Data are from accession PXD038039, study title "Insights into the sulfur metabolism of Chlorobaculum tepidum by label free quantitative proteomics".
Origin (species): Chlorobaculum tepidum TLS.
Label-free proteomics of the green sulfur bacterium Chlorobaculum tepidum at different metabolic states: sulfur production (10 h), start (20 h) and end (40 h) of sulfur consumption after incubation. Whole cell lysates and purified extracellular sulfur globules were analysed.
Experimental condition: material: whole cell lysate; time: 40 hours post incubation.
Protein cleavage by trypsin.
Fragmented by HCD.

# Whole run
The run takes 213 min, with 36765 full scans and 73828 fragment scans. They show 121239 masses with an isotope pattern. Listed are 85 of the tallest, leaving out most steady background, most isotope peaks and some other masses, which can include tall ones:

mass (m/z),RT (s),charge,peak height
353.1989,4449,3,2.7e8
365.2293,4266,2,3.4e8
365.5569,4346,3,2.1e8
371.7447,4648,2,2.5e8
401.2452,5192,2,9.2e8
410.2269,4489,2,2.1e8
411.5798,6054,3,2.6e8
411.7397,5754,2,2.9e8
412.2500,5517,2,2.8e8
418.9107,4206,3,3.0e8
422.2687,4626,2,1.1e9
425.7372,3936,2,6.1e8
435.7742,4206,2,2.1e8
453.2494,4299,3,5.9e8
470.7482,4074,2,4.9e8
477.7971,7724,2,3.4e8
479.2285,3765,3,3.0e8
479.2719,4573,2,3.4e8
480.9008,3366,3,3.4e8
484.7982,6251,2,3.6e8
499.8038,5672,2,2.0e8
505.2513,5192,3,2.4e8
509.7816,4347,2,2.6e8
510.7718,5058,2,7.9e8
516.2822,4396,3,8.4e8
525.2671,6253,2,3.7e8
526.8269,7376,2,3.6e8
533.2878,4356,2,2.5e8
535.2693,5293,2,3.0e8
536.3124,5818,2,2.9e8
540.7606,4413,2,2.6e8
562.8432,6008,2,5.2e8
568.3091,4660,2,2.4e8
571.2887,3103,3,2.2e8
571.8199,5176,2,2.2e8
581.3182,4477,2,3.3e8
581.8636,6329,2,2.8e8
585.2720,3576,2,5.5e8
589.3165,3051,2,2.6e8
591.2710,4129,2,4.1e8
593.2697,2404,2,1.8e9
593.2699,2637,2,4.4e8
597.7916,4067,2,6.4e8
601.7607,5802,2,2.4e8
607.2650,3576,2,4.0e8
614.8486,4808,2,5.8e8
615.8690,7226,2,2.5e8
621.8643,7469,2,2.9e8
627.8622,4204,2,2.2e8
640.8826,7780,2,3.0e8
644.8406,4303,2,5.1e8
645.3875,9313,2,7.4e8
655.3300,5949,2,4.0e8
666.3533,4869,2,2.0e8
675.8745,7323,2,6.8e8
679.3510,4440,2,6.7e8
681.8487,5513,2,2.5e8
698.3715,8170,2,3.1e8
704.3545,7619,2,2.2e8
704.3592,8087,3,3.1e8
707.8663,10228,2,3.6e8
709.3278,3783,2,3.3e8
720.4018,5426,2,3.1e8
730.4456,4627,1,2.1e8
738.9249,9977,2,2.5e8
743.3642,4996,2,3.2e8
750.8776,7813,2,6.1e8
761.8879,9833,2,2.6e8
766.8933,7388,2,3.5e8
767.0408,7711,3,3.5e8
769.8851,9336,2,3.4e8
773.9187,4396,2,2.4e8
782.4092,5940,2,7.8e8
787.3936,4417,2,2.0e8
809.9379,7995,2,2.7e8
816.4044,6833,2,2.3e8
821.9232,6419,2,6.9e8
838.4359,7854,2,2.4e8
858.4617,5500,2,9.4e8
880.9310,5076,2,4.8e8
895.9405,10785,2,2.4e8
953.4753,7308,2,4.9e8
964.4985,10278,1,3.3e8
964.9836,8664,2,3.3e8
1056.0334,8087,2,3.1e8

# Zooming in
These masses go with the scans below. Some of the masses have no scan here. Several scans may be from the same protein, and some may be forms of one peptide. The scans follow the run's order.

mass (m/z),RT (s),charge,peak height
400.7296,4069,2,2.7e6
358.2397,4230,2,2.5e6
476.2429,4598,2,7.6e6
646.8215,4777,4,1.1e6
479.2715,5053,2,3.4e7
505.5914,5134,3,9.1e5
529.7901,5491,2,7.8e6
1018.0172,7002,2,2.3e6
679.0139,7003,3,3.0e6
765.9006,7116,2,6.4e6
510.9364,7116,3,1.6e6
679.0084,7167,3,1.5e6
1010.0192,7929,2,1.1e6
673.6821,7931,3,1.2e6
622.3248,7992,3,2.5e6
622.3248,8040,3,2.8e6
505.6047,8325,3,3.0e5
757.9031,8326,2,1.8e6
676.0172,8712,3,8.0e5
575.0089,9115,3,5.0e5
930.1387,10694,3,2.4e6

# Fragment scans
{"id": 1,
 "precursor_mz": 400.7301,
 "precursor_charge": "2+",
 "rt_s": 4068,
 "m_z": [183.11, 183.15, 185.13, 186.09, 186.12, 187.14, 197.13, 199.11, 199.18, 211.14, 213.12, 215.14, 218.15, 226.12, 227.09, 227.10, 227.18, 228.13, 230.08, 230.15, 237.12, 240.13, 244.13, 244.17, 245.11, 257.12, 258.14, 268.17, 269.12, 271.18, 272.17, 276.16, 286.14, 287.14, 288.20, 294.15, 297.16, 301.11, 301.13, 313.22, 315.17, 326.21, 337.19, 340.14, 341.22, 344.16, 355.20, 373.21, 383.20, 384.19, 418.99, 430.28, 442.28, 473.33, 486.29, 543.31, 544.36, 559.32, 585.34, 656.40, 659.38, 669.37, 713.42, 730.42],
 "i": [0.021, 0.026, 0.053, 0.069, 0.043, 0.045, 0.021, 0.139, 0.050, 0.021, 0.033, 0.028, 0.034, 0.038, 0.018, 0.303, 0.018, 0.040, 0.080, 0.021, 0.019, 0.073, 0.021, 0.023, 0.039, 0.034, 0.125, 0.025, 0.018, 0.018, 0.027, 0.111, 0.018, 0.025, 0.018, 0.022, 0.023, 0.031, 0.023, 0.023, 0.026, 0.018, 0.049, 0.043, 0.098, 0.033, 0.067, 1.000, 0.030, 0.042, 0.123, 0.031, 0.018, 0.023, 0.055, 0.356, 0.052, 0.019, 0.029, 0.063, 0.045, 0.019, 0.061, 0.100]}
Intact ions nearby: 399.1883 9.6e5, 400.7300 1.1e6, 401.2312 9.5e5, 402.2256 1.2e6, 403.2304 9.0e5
Best candidate: SGLGLPEK
Confidence: confident
Peaks accounted for: 183.15: int LP-CO | 199.11: int PE-CO | 211.14: int LP | 227.10: int PE | 228.13: int GLG | 230.15: a3 | 240.13: b3-H2O | 258.14: b3 | 268.17: int GLP | 276.16: y2 | 297.16: b4-H2O | 315.17: b4 | 341.22: int GLGL | 355.20: y3-H2O | 373.21: y3 | 486.29: y4 | 543.31: y5 | 656.40: y6 | 713.42: y7

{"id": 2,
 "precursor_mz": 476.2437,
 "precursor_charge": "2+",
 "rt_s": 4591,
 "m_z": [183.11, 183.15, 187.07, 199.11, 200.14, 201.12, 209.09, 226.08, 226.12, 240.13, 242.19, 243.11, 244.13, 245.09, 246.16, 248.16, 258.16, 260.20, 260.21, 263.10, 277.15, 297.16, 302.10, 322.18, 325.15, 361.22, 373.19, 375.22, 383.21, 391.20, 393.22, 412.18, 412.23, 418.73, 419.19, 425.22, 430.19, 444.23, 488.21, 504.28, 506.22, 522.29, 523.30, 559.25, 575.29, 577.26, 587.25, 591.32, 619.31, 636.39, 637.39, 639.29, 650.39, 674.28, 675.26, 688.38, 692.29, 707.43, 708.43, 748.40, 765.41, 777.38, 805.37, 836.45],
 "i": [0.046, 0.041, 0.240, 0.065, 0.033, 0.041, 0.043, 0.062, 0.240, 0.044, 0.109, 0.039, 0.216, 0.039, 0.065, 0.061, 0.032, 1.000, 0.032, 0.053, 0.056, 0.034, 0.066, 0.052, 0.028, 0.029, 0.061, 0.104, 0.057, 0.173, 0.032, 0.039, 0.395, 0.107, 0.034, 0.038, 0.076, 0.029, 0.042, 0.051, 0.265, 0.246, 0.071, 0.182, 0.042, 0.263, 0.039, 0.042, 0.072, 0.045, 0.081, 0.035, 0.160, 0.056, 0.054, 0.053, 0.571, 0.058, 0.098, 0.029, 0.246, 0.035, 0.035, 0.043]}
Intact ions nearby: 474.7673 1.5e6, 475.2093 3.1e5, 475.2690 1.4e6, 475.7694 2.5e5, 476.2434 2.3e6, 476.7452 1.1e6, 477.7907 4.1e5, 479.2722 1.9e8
Best candidate: SLVGTM[+15.9949]AEK
Confidence: leaning
Peaks accounted for: 183.11: b2-H2O | 201.12: b2 | 577.26: y5-H2O | 777.38: a8 | 805.37: b8

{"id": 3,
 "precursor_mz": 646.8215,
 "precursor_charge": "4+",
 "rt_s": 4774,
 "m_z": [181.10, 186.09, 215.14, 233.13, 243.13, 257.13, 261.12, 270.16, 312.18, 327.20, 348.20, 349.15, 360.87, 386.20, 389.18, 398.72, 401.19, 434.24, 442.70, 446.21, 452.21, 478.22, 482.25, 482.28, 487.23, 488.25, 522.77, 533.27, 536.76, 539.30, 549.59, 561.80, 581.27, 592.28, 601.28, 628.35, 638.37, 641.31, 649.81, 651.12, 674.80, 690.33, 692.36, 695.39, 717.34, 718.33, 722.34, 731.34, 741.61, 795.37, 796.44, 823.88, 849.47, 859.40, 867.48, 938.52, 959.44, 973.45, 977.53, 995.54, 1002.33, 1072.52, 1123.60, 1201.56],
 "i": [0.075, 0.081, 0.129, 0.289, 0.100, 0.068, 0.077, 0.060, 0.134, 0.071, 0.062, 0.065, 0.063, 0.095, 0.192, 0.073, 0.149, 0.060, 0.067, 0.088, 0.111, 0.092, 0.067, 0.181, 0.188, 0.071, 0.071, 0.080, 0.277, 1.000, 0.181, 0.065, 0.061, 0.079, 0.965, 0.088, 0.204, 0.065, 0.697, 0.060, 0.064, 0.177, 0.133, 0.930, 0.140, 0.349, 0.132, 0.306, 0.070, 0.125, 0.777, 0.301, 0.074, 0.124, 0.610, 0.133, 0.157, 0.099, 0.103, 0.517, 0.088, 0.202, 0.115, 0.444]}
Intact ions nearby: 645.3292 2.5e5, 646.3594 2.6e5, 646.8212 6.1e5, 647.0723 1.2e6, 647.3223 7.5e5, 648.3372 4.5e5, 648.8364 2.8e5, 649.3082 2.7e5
Best candidate: IESHNHPSAVEPYQGAATGVGGIHR
Confidence: confident
Peaks accounted for: 186.09: int QG | 215.14: a2 | 233.13: int PY-CO | 243.13: b2 | 257.13: int QGA | 261.12: int PY | 270.16: y5 2+ | 312.18: y2 | 327.20: int VGGI | 348.20: y7 2+ | 349.15: int YQG | 389.18: int PYQ | 398.72: y8 2+ | 401.19: b11 3+ | 434.24: y9 2+ | 442.70: b8-H2O 2+ | 446.21: int PYQG | 478.22: b9-H2O 2+ | 482.28: y4 | 487.23: b9 2+ | 536.76: b10 2+ | 539.30: y5 | 549.59: b15 3+ | 581.27: b5 | 592.28: b11-H2O 2+ | 601.28: b11 2+ | 638.37: y6 | 649.81: b12 2+ | 690.33: a6 | 692.36: y14 2+ | 695.39: y7 | 718.33: b6 | 722.34: b13-H2O 2+ | 731.34: b13 2+ | 795.37: b14 2+ | 796.44: y8 | 823.88: b15 2+ | 849.47: y9-H2O | 859.40: b16 2+ | 867.48: y9 | 938.52: y10 | 973.45: b9 | 977.53: y11-H2O | 995.54: y11 | 1072.52: b10 | 1123.60: y12 | 1201.56: b11

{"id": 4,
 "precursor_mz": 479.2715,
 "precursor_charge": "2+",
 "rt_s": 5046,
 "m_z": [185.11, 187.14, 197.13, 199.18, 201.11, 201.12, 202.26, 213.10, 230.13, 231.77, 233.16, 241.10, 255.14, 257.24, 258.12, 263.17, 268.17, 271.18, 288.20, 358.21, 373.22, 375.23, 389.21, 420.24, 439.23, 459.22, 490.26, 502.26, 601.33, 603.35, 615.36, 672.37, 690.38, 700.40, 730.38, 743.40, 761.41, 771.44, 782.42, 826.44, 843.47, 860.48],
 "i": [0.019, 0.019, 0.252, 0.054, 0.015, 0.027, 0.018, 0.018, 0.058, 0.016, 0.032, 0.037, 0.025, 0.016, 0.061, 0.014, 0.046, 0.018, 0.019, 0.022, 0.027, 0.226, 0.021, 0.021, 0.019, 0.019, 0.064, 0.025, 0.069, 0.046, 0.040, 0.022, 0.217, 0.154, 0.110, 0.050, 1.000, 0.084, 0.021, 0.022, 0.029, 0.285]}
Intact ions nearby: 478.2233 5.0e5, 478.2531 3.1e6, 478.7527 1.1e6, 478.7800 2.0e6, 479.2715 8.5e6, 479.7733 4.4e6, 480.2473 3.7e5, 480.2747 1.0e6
Best candidate: PVASLDSLR
Confidence: confident
Peaks accounted for: 197.13: b2 | 201.12: int SL | 268.17: b3 | 271.18: y2-NH3 | 288.20: y2 | 358.21: y3-NH3 | 375.23: y3 | 490.26: y4 | 603.35: y5 | 672.37: y6-H2O | 690.38: y6 | 743.40: y7-H2O | 761.41: y7 | 860.48: y8

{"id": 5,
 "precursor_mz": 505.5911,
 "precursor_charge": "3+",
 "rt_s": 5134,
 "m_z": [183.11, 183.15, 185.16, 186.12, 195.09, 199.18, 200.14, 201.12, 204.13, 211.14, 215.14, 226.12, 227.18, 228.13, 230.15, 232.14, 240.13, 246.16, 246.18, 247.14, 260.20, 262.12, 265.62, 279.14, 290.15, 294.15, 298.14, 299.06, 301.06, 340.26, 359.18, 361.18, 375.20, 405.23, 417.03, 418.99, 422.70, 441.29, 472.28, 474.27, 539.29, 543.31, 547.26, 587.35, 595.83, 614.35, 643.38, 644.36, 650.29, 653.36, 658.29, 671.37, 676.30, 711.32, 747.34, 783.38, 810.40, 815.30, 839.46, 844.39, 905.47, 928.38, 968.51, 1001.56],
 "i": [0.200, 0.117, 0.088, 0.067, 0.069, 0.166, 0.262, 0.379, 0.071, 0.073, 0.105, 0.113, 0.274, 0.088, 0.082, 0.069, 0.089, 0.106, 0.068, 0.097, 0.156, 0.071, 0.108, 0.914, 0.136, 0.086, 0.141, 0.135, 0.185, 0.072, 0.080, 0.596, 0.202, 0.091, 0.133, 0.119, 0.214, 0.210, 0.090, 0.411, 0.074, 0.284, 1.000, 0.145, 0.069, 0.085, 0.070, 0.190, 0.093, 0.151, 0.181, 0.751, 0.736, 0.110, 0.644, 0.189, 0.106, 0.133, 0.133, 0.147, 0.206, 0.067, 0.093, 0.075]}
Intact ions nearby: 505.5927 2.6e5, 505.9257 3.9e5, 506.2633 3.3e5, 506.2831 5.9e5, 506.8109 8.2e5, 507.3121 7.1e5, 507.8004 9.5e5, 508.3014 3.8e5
Best candidate: KTEIAAGPAEWADR
Confidence: confident
Peaks accounted for: 226.12: int AGP | 230.15: b2 | 265.62: y4-NH3 2+ | 290.15: y2 | 298.14: int PAE | 361.18: y3 | 422.70: y7 2+ | 472.28: b4 | 543.31: b5 | 547.26: y4 | 614.35: b6 | 643.38: a7 | 653.36: b7-H2O | 658.29: y5-H2O | 671.37: b7 | 676.30: y5 | 747.34: y6 | 839.46: b9 | 844.39: y7 | 968.51: b10

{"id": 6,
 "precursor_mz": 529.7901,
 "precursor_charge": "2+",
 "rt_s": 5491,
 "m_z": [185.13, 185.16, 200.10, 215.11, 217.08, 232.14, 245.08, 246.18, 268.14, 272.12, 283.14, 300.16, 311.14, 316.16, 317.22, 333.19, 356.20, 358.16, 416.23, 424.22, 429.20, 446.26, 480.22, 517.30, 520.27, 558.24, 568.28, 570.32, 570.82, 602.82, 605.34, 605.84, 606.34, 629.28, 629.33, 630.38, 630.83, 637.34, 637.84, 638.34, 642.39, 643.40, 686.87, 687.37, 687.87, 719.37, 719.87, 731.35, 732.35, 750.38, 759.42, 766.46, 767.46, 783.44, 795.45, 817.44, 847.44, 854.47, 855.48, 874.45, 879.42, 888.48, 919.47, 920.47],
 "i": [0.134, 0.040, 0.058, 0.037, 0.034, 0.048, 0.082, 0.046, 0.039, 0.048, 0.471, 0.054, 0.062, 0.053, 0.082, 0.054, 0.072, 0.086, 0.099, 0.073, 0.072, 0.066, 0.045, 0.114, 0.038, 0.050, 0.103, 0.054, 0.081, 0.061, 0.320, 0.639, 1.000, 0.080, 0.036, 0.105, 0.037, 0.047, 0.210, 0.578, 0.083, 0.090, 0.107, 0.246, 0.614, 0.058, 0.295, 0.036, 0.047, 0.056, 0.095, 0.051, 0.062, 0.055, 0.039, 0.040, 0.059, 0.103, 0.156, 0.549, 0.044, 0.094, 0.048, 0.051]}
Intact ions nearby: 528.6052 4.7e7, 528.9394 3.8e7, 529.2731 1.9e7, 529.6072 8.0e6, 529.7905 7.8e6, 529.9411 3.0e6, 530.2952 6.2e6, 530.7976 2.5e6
Best candidate: AIDELAEAVK
Confidence: confident
Peaks accounted for: 185.13: b2 | 246.18: y2 | 300.16: b3 | 317.22: y3 | 429.20: b4 | 446.26: y4 | 517.30: y5 | 630.38: y6 | 759.42: y7 | 874.45: y8

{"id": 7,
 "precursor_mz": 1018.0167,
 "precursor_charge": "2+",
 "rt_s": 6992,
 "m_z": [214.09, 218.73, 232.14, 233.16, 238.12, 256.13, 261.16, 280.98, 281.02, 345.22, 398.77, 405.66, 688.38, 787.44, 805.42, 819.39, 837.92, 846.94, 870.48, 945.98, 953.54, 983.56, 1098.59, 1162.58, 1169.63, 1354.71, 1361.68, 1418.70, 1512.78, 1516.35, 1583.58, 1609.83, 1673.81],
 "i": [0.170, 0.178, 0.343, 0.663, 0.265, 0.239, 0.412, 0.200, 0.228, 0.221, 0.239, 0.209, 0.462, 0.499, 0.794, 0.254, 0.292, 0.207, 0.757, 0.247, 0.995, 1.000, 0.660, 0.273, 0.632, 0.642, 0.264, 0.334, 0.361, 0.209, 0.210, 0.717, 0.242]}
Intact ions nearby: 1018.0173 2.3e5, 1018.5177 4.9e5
Best candidate: FLTPGTGQADLM[+15.9949]VNQTIGR
Confidence: confident
Peaks accounted for: 232.14: y2 | 233.16: a2 | 238.12: int TPG-H2O | 256.13: int TPG | 261.16: b2 | 345.22: y3 | 688.38: y6 | 787.44: y7 | 870.48: y8-CH4SO | 983.56: y9-CH4SO | 1098.59: y10-CH4SO | 1162.58: y10 | 1169.63: y11-CH4SO | 1354.71: y13-CH4SO | 1361.68: y12 | 1418.70: y13 | 1512.78: y15-CH4SO | 1609.83: y16-CH4SO | 1673.81: y16

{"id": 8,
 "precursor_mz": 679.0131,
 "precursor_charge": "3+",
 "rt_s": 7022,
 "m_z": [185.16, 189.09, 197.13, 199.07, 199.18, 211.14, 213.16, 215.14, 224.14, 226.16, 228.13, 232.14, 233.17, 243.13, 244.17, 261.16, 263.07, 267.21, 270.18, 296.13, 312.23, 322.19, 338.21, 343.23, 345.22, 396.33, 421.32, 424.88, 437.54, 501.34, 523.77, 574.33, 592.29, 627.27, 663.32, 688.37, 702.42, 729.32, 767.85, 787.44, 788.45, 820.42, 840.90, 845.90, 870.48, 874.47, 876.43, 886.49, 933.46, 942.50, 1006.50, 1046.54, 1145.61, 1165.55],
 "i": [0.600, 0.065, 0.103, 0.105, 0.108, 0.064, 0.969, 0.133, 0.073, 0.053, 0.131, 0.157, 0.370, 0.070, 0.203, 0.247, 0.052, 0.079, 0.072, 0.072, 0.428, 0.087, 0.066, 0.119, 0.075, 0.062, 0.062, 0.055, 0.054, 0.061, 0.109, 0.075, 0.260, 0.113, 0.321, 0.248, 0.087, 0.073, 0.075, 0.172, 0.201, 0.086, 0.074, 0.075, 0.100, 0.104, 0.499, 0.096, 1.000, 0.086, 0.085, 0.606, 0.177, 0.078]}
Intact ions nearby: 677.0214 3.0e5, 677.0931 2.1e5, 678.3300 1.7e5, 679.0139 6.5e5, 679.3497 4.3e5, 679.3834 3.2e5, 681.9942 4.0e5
The same neutral mass as scan 7, in a different charge state. Recurring here: that scan's b2, y2, y3, y6 and y7.
Best candidate: FLTPGTGQADLM[+15.9949]VNQTIGR
Confidence: fairly confident
Peaks accounted for: 232.14: y2 | 233.17: a2 | 261.16: b2 | 345.22: y3 | 574.33: y5 | 688.37: y6 | 787.44: y7 | 870.48: y8-CH4SO

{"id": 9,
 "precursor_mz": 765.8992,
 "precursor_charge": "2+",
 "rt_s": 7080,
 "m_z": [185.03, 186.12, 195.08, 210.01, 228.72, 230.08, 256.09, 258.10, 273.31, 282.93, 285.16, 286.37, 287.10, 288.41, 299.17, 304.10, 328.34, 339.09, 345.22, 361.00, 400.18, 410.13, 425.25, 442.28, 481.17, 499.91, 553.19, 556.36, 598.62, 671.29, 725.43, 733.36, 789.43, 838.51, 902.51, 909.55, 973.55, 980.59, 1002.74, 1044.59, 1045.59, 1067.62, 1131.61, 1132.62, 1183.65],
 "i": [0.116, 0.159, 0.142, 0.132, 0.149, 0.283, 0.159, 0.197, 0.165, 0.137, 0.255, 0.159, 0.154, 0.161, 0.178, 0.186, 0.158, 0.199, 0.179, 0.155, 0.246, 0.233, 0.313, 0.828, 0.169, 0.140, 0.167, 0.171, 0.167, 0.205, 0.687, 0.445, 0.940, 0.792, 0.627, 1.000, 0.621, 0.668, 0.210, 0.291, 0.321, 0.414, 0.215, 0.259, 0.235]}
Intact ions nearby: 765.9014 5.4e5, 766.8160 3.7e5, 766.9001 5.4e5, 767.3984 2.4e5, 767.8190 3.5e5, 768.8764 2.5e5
Best candidate: LGNDSAALSM[+15.9949]LPGIR
Confidence: confident
Peaks accounted for: 285.16: b3 | 287.10: int GND | 345.22: y3 | 400.18: b4 | 425.25: y4-NH3 | 442.28: y4 | 725.43: y7-CH4SO | 789.43: y7 | 838.51: y8-CH4SO | 902.51: y8 | 909.55: y9-CH4SO | 973.55: y9 | 980.59: y10-CH4SO | 1044.59: y10 | 1045.59: y10 iso1 | 1067.62: y11-CH4SO | 1131.61: y11 | 1132.62: y11 iso1

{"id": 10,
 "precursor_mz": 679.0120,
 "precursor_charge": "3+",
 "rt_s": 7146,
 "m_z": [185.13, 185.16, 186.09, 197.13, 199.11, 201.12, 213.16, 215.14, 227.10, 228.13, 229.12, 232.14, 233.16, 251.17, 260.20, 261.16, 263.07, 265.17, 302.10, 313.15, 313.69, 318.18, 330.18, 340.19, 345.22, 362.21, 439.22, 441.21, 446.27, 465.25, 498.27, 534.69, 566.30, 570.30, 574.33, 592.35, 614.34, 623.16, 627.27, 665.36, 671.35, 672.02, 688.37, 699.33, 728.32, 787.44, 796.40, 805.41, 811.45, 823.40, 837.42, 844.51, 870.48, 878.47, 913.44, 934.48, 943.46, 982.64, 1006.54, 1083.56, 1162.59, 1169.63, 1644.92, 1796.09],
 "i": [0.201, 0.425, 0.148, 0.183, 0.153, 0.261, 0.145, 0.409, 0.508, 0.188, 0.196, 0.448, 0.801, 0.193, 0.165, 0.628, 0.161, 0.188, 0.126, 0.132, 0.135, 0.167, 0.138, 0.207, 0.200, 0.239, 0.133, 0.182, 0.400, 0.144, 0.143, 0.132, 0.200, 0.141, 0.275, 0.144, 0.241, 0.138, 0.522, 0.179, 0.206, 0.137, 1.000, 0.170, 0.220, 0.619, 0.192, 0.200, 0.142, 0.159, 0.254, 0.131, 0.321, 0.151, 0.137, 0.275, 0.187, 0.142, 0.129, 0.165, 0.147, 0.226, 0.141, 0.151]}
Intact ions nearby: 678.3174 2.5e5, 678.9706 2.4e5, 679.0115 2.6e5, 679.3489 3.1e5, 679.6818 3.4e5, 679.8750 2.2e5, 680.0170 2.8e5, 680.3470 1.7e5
Same precursor as scan 8, but 2 min later. The peaks in common include that scan's b2, y2, y3, y5, y6 and y7.
Best candidate: FLTPGTGQADLM[+15.9949]VNQTIGR
Confidence: confident
Peaks accounted for: 232.14: y2 | 233.16: a2 | 261.16: b2 | 313.15: int PGTG | 345.22: y3 | 362.21: b3 | 441.21: int PGTGQ | 446.27: y4 | 498.27: b5-H2O | 574.33: y5 | 671.35: y6-NH3 | 688.37: y6 | 787.44: y7 | 805.41: y16-CH4SO 2+ | 837.42: y16 2+ | 870.48: y8-CH4SO | 934.48: y8 | 1083.56: b11-H2O | 1162.59: y10 | 1169.63: y11-CH4SO

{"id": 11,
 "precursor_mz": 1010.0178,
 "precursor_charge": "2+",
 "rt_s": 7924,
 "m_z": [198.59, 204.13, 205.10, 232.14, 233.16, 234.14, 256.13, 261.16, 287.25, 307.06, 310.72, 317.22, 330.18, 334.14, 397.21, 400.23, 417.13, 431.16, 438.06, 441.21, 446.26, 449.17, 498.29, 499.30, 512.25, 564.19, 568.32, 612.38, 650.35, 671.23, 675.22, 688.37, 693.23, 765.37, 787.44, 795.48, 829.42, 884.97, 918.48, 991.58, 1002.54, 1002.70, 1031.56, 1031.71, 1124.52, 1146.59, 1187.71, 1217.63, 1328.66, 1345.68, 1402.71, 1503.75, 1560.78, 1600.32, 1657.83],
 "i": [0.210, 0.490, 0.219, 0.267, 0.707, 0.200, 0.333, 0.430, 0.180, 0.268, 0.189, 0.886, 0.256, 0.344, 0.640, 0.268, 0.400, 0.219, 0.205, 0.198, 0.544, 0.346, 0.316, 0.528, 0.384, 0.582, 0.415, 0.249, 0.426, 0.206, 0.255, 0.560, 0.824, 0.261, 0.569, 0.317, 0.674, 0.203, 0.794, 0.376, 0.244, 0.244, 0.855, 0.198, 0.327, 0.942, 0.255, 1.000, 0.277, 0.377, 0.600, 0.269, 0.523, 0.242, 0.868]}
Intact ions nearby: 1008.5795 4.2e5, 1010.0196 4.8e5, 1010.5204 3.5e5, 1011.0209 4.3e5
Relative to scan 10, this peptide measures about 15.99 Da lighter. Recurring here: that scan's b2, y2, y6 and y7. Moved by the same mass, divided by the ion's charge: scan 10's y8 to 918.48, y10 to 1146.59, y16 2+ to 829.42.
Best candidate: FLTPGTGQADLMVNQTIGR
Confidence: confident
Peaks accounted for: 232.14: y2 | 233.16: a2 | 256.13: int TPG | 261.16: b2 | 441.21: int PGTGQ | 512.25: int PGTGQA | 688.37: y6 | 787.44: y7 | 829.42: y16 2+ | 918.48: y8 | 1031.56: y9 | 1146.59: y10 | 1217.63: y11 | 1328.66: y12-NH3 | 1345.68: y12 | 1402.71: y13 | 1503.75: y14 | 1560.78: y15 | 1657.83: y16

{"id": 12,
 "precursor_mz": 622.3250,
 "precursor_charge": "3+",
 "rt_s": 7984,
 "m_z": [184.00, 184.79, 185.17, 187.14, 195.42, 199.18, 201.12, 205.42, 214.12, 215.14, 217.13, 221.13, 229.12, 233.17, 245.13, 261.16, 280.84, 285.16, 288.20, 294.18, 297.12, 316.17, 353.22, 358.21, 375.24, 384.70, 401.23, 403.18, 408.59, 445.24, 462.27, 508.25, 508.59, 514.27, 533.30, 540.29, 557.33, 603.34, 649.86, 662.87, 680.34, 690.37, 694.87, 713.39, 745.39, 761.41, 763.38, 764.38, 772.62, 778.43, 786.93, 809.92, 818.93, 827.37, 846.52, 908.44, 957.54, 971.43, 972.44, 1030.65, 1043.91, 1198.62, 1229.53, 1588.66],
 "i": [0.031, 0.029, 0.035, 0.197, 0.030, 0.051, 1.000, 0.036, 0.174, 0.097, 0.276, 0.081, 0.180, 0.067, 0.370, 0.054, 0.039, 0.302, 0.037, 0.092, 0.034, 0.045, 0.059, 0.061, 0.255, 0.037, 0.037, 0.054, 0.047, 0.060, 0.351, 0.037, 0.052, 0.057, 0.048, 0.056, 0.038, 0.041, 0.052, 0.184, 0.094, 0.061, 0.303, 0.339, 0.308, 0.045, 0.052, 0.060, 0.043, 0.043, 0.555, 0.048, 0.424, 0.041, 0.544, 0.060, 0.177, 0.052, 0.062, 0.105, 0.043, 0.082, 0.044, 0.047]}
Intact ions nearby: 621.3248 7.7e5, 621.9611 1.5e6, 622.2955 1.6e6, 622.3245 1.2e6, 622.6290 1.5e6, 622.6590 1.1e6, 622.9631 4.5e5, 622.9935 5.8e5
Compared with scan 4, the neutral mass is about 907.42 Da heavier. Shared peaks include scan 4's y2, y3, y5, y6 and y7.
Best candidate: DIFTM[+15.9949]GARPVASLDSLR
Confidence: confident
Peaks accounted for: 201.12: a2 | 229.12: b2 | 288.20: y2 | 358.21: y3-NH3 | 375.24: y3 | 403.18: int SLDS | 557.33: y10 2+ | 603.34: y5 | 662.87: y13-CH4SO 2+ | 690.37: y6 | 694.87: y13 2+ | 713.39: y14-CH4SO 2+ | 745.39: y14 2+ | 761.41: y7 | 786.93: y15-CH4SO 2+ | 809.92: y15-H2O 2+ | 818.93: y15 2+ | 908.44: b8 | 957.54: y9 | 1198.62: b12-CH4SO

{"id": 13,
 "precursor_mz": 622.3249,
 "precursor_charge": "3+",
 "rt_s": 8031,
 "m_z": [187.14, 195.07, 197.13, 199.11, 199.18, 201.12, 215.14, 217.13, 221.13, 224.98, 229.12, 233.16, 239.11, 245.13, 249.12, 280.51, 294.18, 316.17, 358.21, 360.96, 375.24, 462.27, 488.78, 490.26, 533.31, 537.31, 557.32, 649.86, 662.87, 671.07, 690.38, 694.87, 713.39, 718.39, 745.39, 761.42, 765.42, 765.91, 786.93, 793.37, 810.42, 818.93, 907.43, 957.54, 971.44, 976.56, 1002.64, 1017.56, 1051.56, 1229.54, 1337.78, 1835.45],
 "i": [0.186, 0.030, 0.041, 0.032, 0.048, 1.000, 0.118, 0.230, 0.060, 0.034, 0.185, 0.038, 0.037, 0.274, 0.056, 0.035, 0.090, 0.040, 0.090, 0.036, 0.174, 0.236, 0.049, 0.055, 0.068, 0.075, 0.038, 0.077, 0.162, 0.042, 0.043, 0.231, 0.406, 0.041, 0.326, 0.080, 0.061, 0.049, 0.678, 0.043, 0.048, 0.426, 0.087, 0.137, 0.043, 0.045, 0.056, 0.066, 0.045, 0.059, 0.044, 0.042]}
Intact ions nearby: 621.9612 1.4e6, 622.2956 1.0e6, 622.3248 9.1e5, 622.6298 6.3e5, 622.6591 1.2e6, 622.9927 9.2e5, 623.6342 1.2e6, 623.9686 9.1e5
The same precursor as scan 12. Recurring here: scan 12's y3, y6, y7, y9, y10 2+, y13 2+, y14 2+ and y15 2+.
Best candidate: DIFTM[+15.9949]GARPVASLDSLR
Confidence: confident
Peaks accounted for: 197.13: int PV | 201.12: a2 | 221.13: int FT-CO | 229.12: b2 | 249.12: int FT | 358.21: y3-NH3 | 375.24: y3 | 490.26: y4 | 557.32: y10 2+ | 662.87: y13-CH4SO 2+ | 690.38: y6 | 694.87: y13 2+ | 713.39: y14-CH4SO 2+ | 745.39: y14 2+ | 761.42: y7 | 786.93: y15-CH4SO 2+ | 818.93: y15 2+ | 957.54: y9

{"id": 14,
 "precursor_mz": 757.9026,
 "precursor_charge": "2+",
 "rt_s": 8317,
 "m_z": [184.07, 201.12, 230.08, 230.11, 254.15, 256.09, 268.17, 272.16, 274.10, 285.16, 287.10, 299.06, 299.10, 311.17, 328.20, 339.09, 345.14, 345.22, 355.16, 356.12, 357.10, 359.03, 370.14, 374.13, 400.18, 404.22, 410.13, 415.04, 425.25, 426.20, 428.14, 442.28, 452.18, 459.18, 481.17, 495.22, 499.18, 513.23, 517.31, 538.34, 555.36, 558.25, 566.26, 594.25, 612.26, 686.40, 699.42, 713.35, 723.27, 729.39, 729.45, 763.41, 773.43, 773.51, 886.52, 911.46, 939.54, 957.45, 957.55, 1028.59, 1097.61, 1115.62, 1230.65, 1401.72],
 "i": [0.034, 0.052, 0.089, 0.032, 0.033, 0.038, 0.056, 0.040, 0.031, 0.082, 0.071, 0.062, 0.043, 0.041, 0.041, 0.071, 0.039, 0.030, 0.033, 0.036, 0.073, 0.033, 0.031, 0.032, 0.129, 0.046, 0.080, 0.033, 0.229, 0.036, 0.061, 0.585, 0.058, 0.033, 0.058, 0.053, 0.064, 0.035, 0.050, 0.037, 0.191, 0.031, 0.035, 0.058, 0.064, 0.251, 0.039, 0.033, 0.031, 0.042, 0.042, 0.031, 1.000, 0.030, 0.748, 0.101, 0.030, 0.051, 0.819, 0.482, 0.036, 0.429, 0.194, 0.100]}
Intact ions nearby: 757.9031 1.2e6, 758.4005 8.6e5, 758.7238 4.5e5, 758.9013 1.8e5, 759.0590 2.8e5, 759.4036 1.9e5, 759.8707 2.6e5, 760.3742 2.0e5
Compared with scan 9, this peptide measures about 15.99 Da lighter. The peaks in common include scan 9's b3, b4, y3 and y4. Moved by the same mass: scan 9's y7 to 773.43, y8 to 886.52, y9 to 957.55, y10 to 1028.59, y11 to 1115.62.
Best candidate: LGNDSAALSMLPGIR
Confidence: confident
Peaks accounted for: 201.12: int LS | 230.08: int ND | 230.11: int SAA | 254.15: int ALS-H2O | 256.09: int DSA-H2O | 268.17: int LPG | 272.16: int ALS | 274.10: int DSA | 285.16: b3 | 287.10: int GND | 328.20: y3-NH3 | 345.14: int DSAA | 345.22: y3 | 374.13: int GNDS | 400.18: b4 | 425.25: y4-NH3 | 442.28: y4 | 538.34: y5-NH3 | 555.36: y5 | 558.25: b6 | 612.26: b7-NH3 | 686.40: y6 | 773.43: y7 | 886.52: y8 | 939.54: y9-H2O | 957.55: y9 | 1028.59: y10 | 1097.61: y11-H2O | 1115.62: y11 | 1230.65: y12 | 1401.72: y14
Apparently also in the isolation window: RPDLNSIDLEGATQM[+15.9949]VIGTAR (3+), giving 404.22: y4 | 517.31: y5 | 763.41: y7 | 911.46: b8

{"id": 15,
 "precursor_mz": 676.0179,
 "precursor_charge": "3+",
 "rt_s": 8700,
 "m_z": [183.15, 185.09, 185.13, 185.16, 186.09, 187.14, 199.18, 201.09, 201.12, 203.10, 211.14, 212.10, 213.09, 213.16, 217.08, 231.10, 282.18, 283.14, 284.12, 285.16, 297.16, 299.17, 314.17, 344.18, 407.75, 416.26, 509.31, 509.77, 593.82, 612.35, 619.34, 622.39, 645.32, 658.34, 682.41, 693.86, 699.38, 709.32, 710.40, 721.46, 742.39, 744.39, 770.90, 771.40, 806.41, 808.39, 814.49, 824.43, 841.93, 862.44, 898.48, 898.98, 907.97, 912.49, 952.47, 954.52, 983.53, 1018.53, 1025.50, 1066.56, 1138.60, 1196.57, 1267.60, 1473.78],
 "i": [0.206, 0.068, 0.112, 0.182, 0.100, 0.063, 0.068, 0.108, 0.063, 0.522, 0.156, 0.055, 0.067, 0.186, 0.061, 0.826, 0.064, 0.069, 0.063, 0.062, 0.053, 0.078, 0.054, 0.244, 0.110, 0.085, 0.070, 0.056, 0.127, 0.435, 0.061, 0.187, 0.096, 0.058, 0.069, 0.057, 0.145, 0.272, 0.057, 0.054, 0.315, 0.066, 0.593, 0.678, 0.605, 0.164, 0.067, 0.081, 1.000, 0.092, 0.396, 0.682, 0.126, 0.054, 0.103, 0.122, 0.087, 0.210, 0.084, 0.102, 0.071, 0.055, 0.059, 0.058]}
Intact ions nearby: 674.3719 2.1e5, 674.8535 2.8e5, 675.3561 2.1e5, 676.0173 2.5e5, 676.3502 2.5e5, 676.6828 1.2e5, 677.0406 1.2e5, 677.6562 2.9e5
Best candidate: TEIAAGPAEWADRIEAIGR
Confidence: confident
Peaks accounted for: 185.13: int IA | 201.09: int AE | 203.10: a2 | 213.09: b2-H2O | 231.10: b2 | 297.16: int AAGP | 314.17: int EIA | 344.18: b3 | 407.75: y7 2+ | 416.26: y4 | 593.82: y10 2+ | 658.34: y11 2+ | 693.86: y12 2+ | 742.39: y13 2+ | 770.90: y14 2+ | 771.40: y14 2+ iso1 | 806.41: y15 2+ | 814.49: y7 | 841.93: y16 2+ | 898.48: y17 2+ | 898.98: y17 2+ iso1 | 912.49: y8-NH3 | 983.53: y9-NH3

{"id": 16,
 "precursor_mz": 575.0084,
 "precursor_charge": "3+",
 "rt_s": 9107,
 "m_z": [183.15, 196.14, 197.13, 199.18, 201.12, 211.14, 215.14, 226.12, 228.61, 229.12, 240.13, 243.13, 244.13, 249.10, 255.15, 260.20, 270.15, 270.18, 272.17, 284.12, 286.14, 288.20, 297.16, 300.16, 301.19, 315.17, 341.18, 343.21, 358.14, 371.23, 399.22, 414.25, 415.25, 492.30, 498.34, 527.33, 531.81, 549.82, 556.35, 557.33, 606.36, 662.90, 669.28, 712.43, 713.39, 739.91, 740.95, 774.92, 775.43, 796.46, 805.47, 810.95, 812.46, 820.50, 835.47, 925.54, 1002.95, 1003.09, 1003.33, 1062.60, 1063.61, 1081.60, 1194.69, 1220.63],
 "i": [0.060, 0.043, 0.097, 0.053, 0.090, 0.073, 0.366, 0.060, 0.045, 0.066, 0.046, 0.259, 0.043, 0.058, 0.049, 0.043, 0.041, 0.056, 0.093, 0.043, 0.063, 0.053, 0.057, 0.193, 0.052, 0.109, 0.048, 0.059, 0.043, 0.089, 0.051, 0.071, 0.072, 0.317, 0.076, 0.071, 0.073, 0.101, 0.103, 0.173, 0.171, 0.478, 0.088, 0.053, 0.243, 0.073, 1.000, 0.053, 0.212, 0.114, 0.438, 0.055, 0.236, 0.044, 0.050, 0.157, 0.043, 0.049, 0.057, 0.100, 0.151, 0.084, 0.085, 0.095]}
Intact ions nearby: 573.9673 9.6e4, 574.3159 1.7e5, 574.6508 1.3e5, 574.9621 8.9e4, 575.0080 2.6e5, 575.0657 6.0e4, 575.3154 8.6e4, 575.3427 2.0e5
Best candidate: IEGVILDSELRPLIR
Confidence: confident
Peaks accounted for: 183.15: int PL-CO | 201.12: int LD-CO | 211.14: int PL | 215.14: a2 | 229.12: int LD | 243.13: b2 | 270.18: int GVI | 286.14: int EGV | 288.20: y2 | 300.16: b3 | 371.23: a4 | 399.22: b4 | 492.30: y8 2+ | 498.34: y4 | 549.82: y9 2+ | 606.36: y10 2+ | 662.90: y11 2+ | 712.43: y12 2+ | 740.95: y13 2+ | 796.46: y14-H2O 2+ | 805.47: y14 2+ | 1081.60: y9-NH3 | 1194.69: y10-NH3

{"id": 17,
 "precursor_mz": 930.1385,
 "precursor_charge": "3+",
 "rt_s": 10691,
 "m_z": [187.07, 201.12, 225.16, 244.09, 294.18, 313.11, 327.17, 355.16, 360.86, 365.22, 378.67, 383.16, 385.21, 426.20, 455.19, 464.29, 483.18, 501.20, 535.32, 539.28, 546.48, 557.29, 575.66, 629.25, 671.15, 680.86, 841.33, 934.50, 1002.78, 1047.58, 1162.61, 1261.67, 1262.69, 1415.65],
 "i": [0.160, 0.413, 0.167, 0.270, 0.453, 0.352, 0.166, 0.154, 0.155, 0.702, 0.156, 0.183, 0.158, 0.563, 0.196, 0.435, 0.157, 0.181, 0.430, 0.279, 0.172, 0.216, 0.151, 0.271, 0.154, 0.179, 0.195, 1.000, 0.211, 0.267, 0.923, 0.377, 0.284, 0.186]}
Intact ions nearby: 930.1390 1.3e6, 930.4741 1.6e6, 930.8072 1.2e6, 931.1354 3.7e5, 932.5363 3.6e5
Best candidate: DGASLLTQAGEENAGLVDIGDNLAVAFK
Confidence: fairly confident
Peaks accounted for: 187.07: int GE | 201.12: int SL | 244.09: b3 | 294.18: y2 | 313.11: b4-H2O | 365.22: y3 | 385.21: int GLVD | 426.20: b5-H2O | 464.29: y4 | 535.32: y5 | 539.28: b6-H2O | 557.29: b6 | 934.50: y9 | 1047.58: y10 | 1162.61: y11 | 1261.67: y12

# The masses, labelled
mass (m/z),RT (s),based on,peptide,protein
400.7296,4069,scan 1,SGLGLPEK,ROK family protein (Q8KGG0)
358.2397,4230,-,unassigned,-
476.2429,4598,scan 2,SLVGTM[+15.9949]AEK (uncertain),"ROK family protein (Q8KGG0), if the peptide is right"
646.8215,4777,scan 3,IESHNHPSAVEPYQGAATGVGGIHR,purL
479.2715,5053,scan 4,PVASLDSLR,purL
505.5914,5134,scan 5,KTEIAAGPAEWADR,Uncharacterized protein (Q8KDL2)
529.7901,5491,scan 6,AIDELAEAVK,Uncharacterized protein (Q8KDL2)
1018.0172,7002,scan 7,FLTPGTGQADLM[+15.9949]VNQTIGR,Uncharacterized protein (Q8KDL2)
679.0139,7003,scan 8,FLTPGTGQADLM[+15.9949]VNQTIGR,Uncharacterized protein (Q8KDL2)
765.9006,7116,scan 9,LGNDSAALSM[+15.9949]LPGIR,Uncharacterized protein (Q8KDL2)
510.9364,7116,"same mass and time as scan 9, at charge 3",LGNDSAALSM[+15.9949]LPGIR,Uncharacterized protein (Q8KDL2)
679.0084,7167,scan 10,FLTPGTGQADLM[+15.9949]VNQTIGR,Uncharacterized protein (Q8KDL2)
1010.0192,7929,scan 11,FLTPGTGQADLMVNQTIGR,Uncharacterized protein (Q8KDL2)
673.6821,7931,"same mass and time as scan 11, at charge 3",FLTPGTGQADLMVNQTIGR,Uncharacterized protein (Q8KDL2)
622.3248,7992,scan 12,DIFTM[+15.9949]GARPVASLDSLR,purL
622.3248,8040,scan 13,DIFTM[+15.9949]GARPVASLDSLR,purL
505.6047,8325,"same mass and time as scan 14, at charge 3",LGNDSAALSMLPGIR,Uncharacterized protein (Q8KDL2)
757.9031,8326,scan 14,LGNDSAALSMLPGIR,Uncharacterized protein (Q8KDL2)
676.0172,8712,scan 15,TEIAAGPAEWADRIEAIGR,Uncharacterized protein (Q8KDL2)
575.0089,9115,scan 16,IEGVILDSELRPLIR,ROK family protein (Q8KGG0)
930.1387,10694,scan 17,DGASLLTQAGEENAGLVDIGDNLAVAFK,purL

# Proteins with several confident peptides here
- Scans 1 and 16: 2 peptides of ROK family protein (CT0008, Q8KGG0). These scans cover residues 13-27 and 56-63 of its 307 residues. Scan 2 may belong here too.
- Scans 3, 4, 12, 13 and 17: 4 peptides of Phosphoribosylformylglycinamidine synthase subunit PurL (purL, Q8KD17). These scans cover residues 64-133 of its 759 residues.
- Scans 5, 6, 7, 8, 9, 10, 11, 14 and 15: 5 peptides of Uncharacterized protein (CT1035, Q8KDL2). These scans cover residues 125-144 and 164-207 of its 219 residues.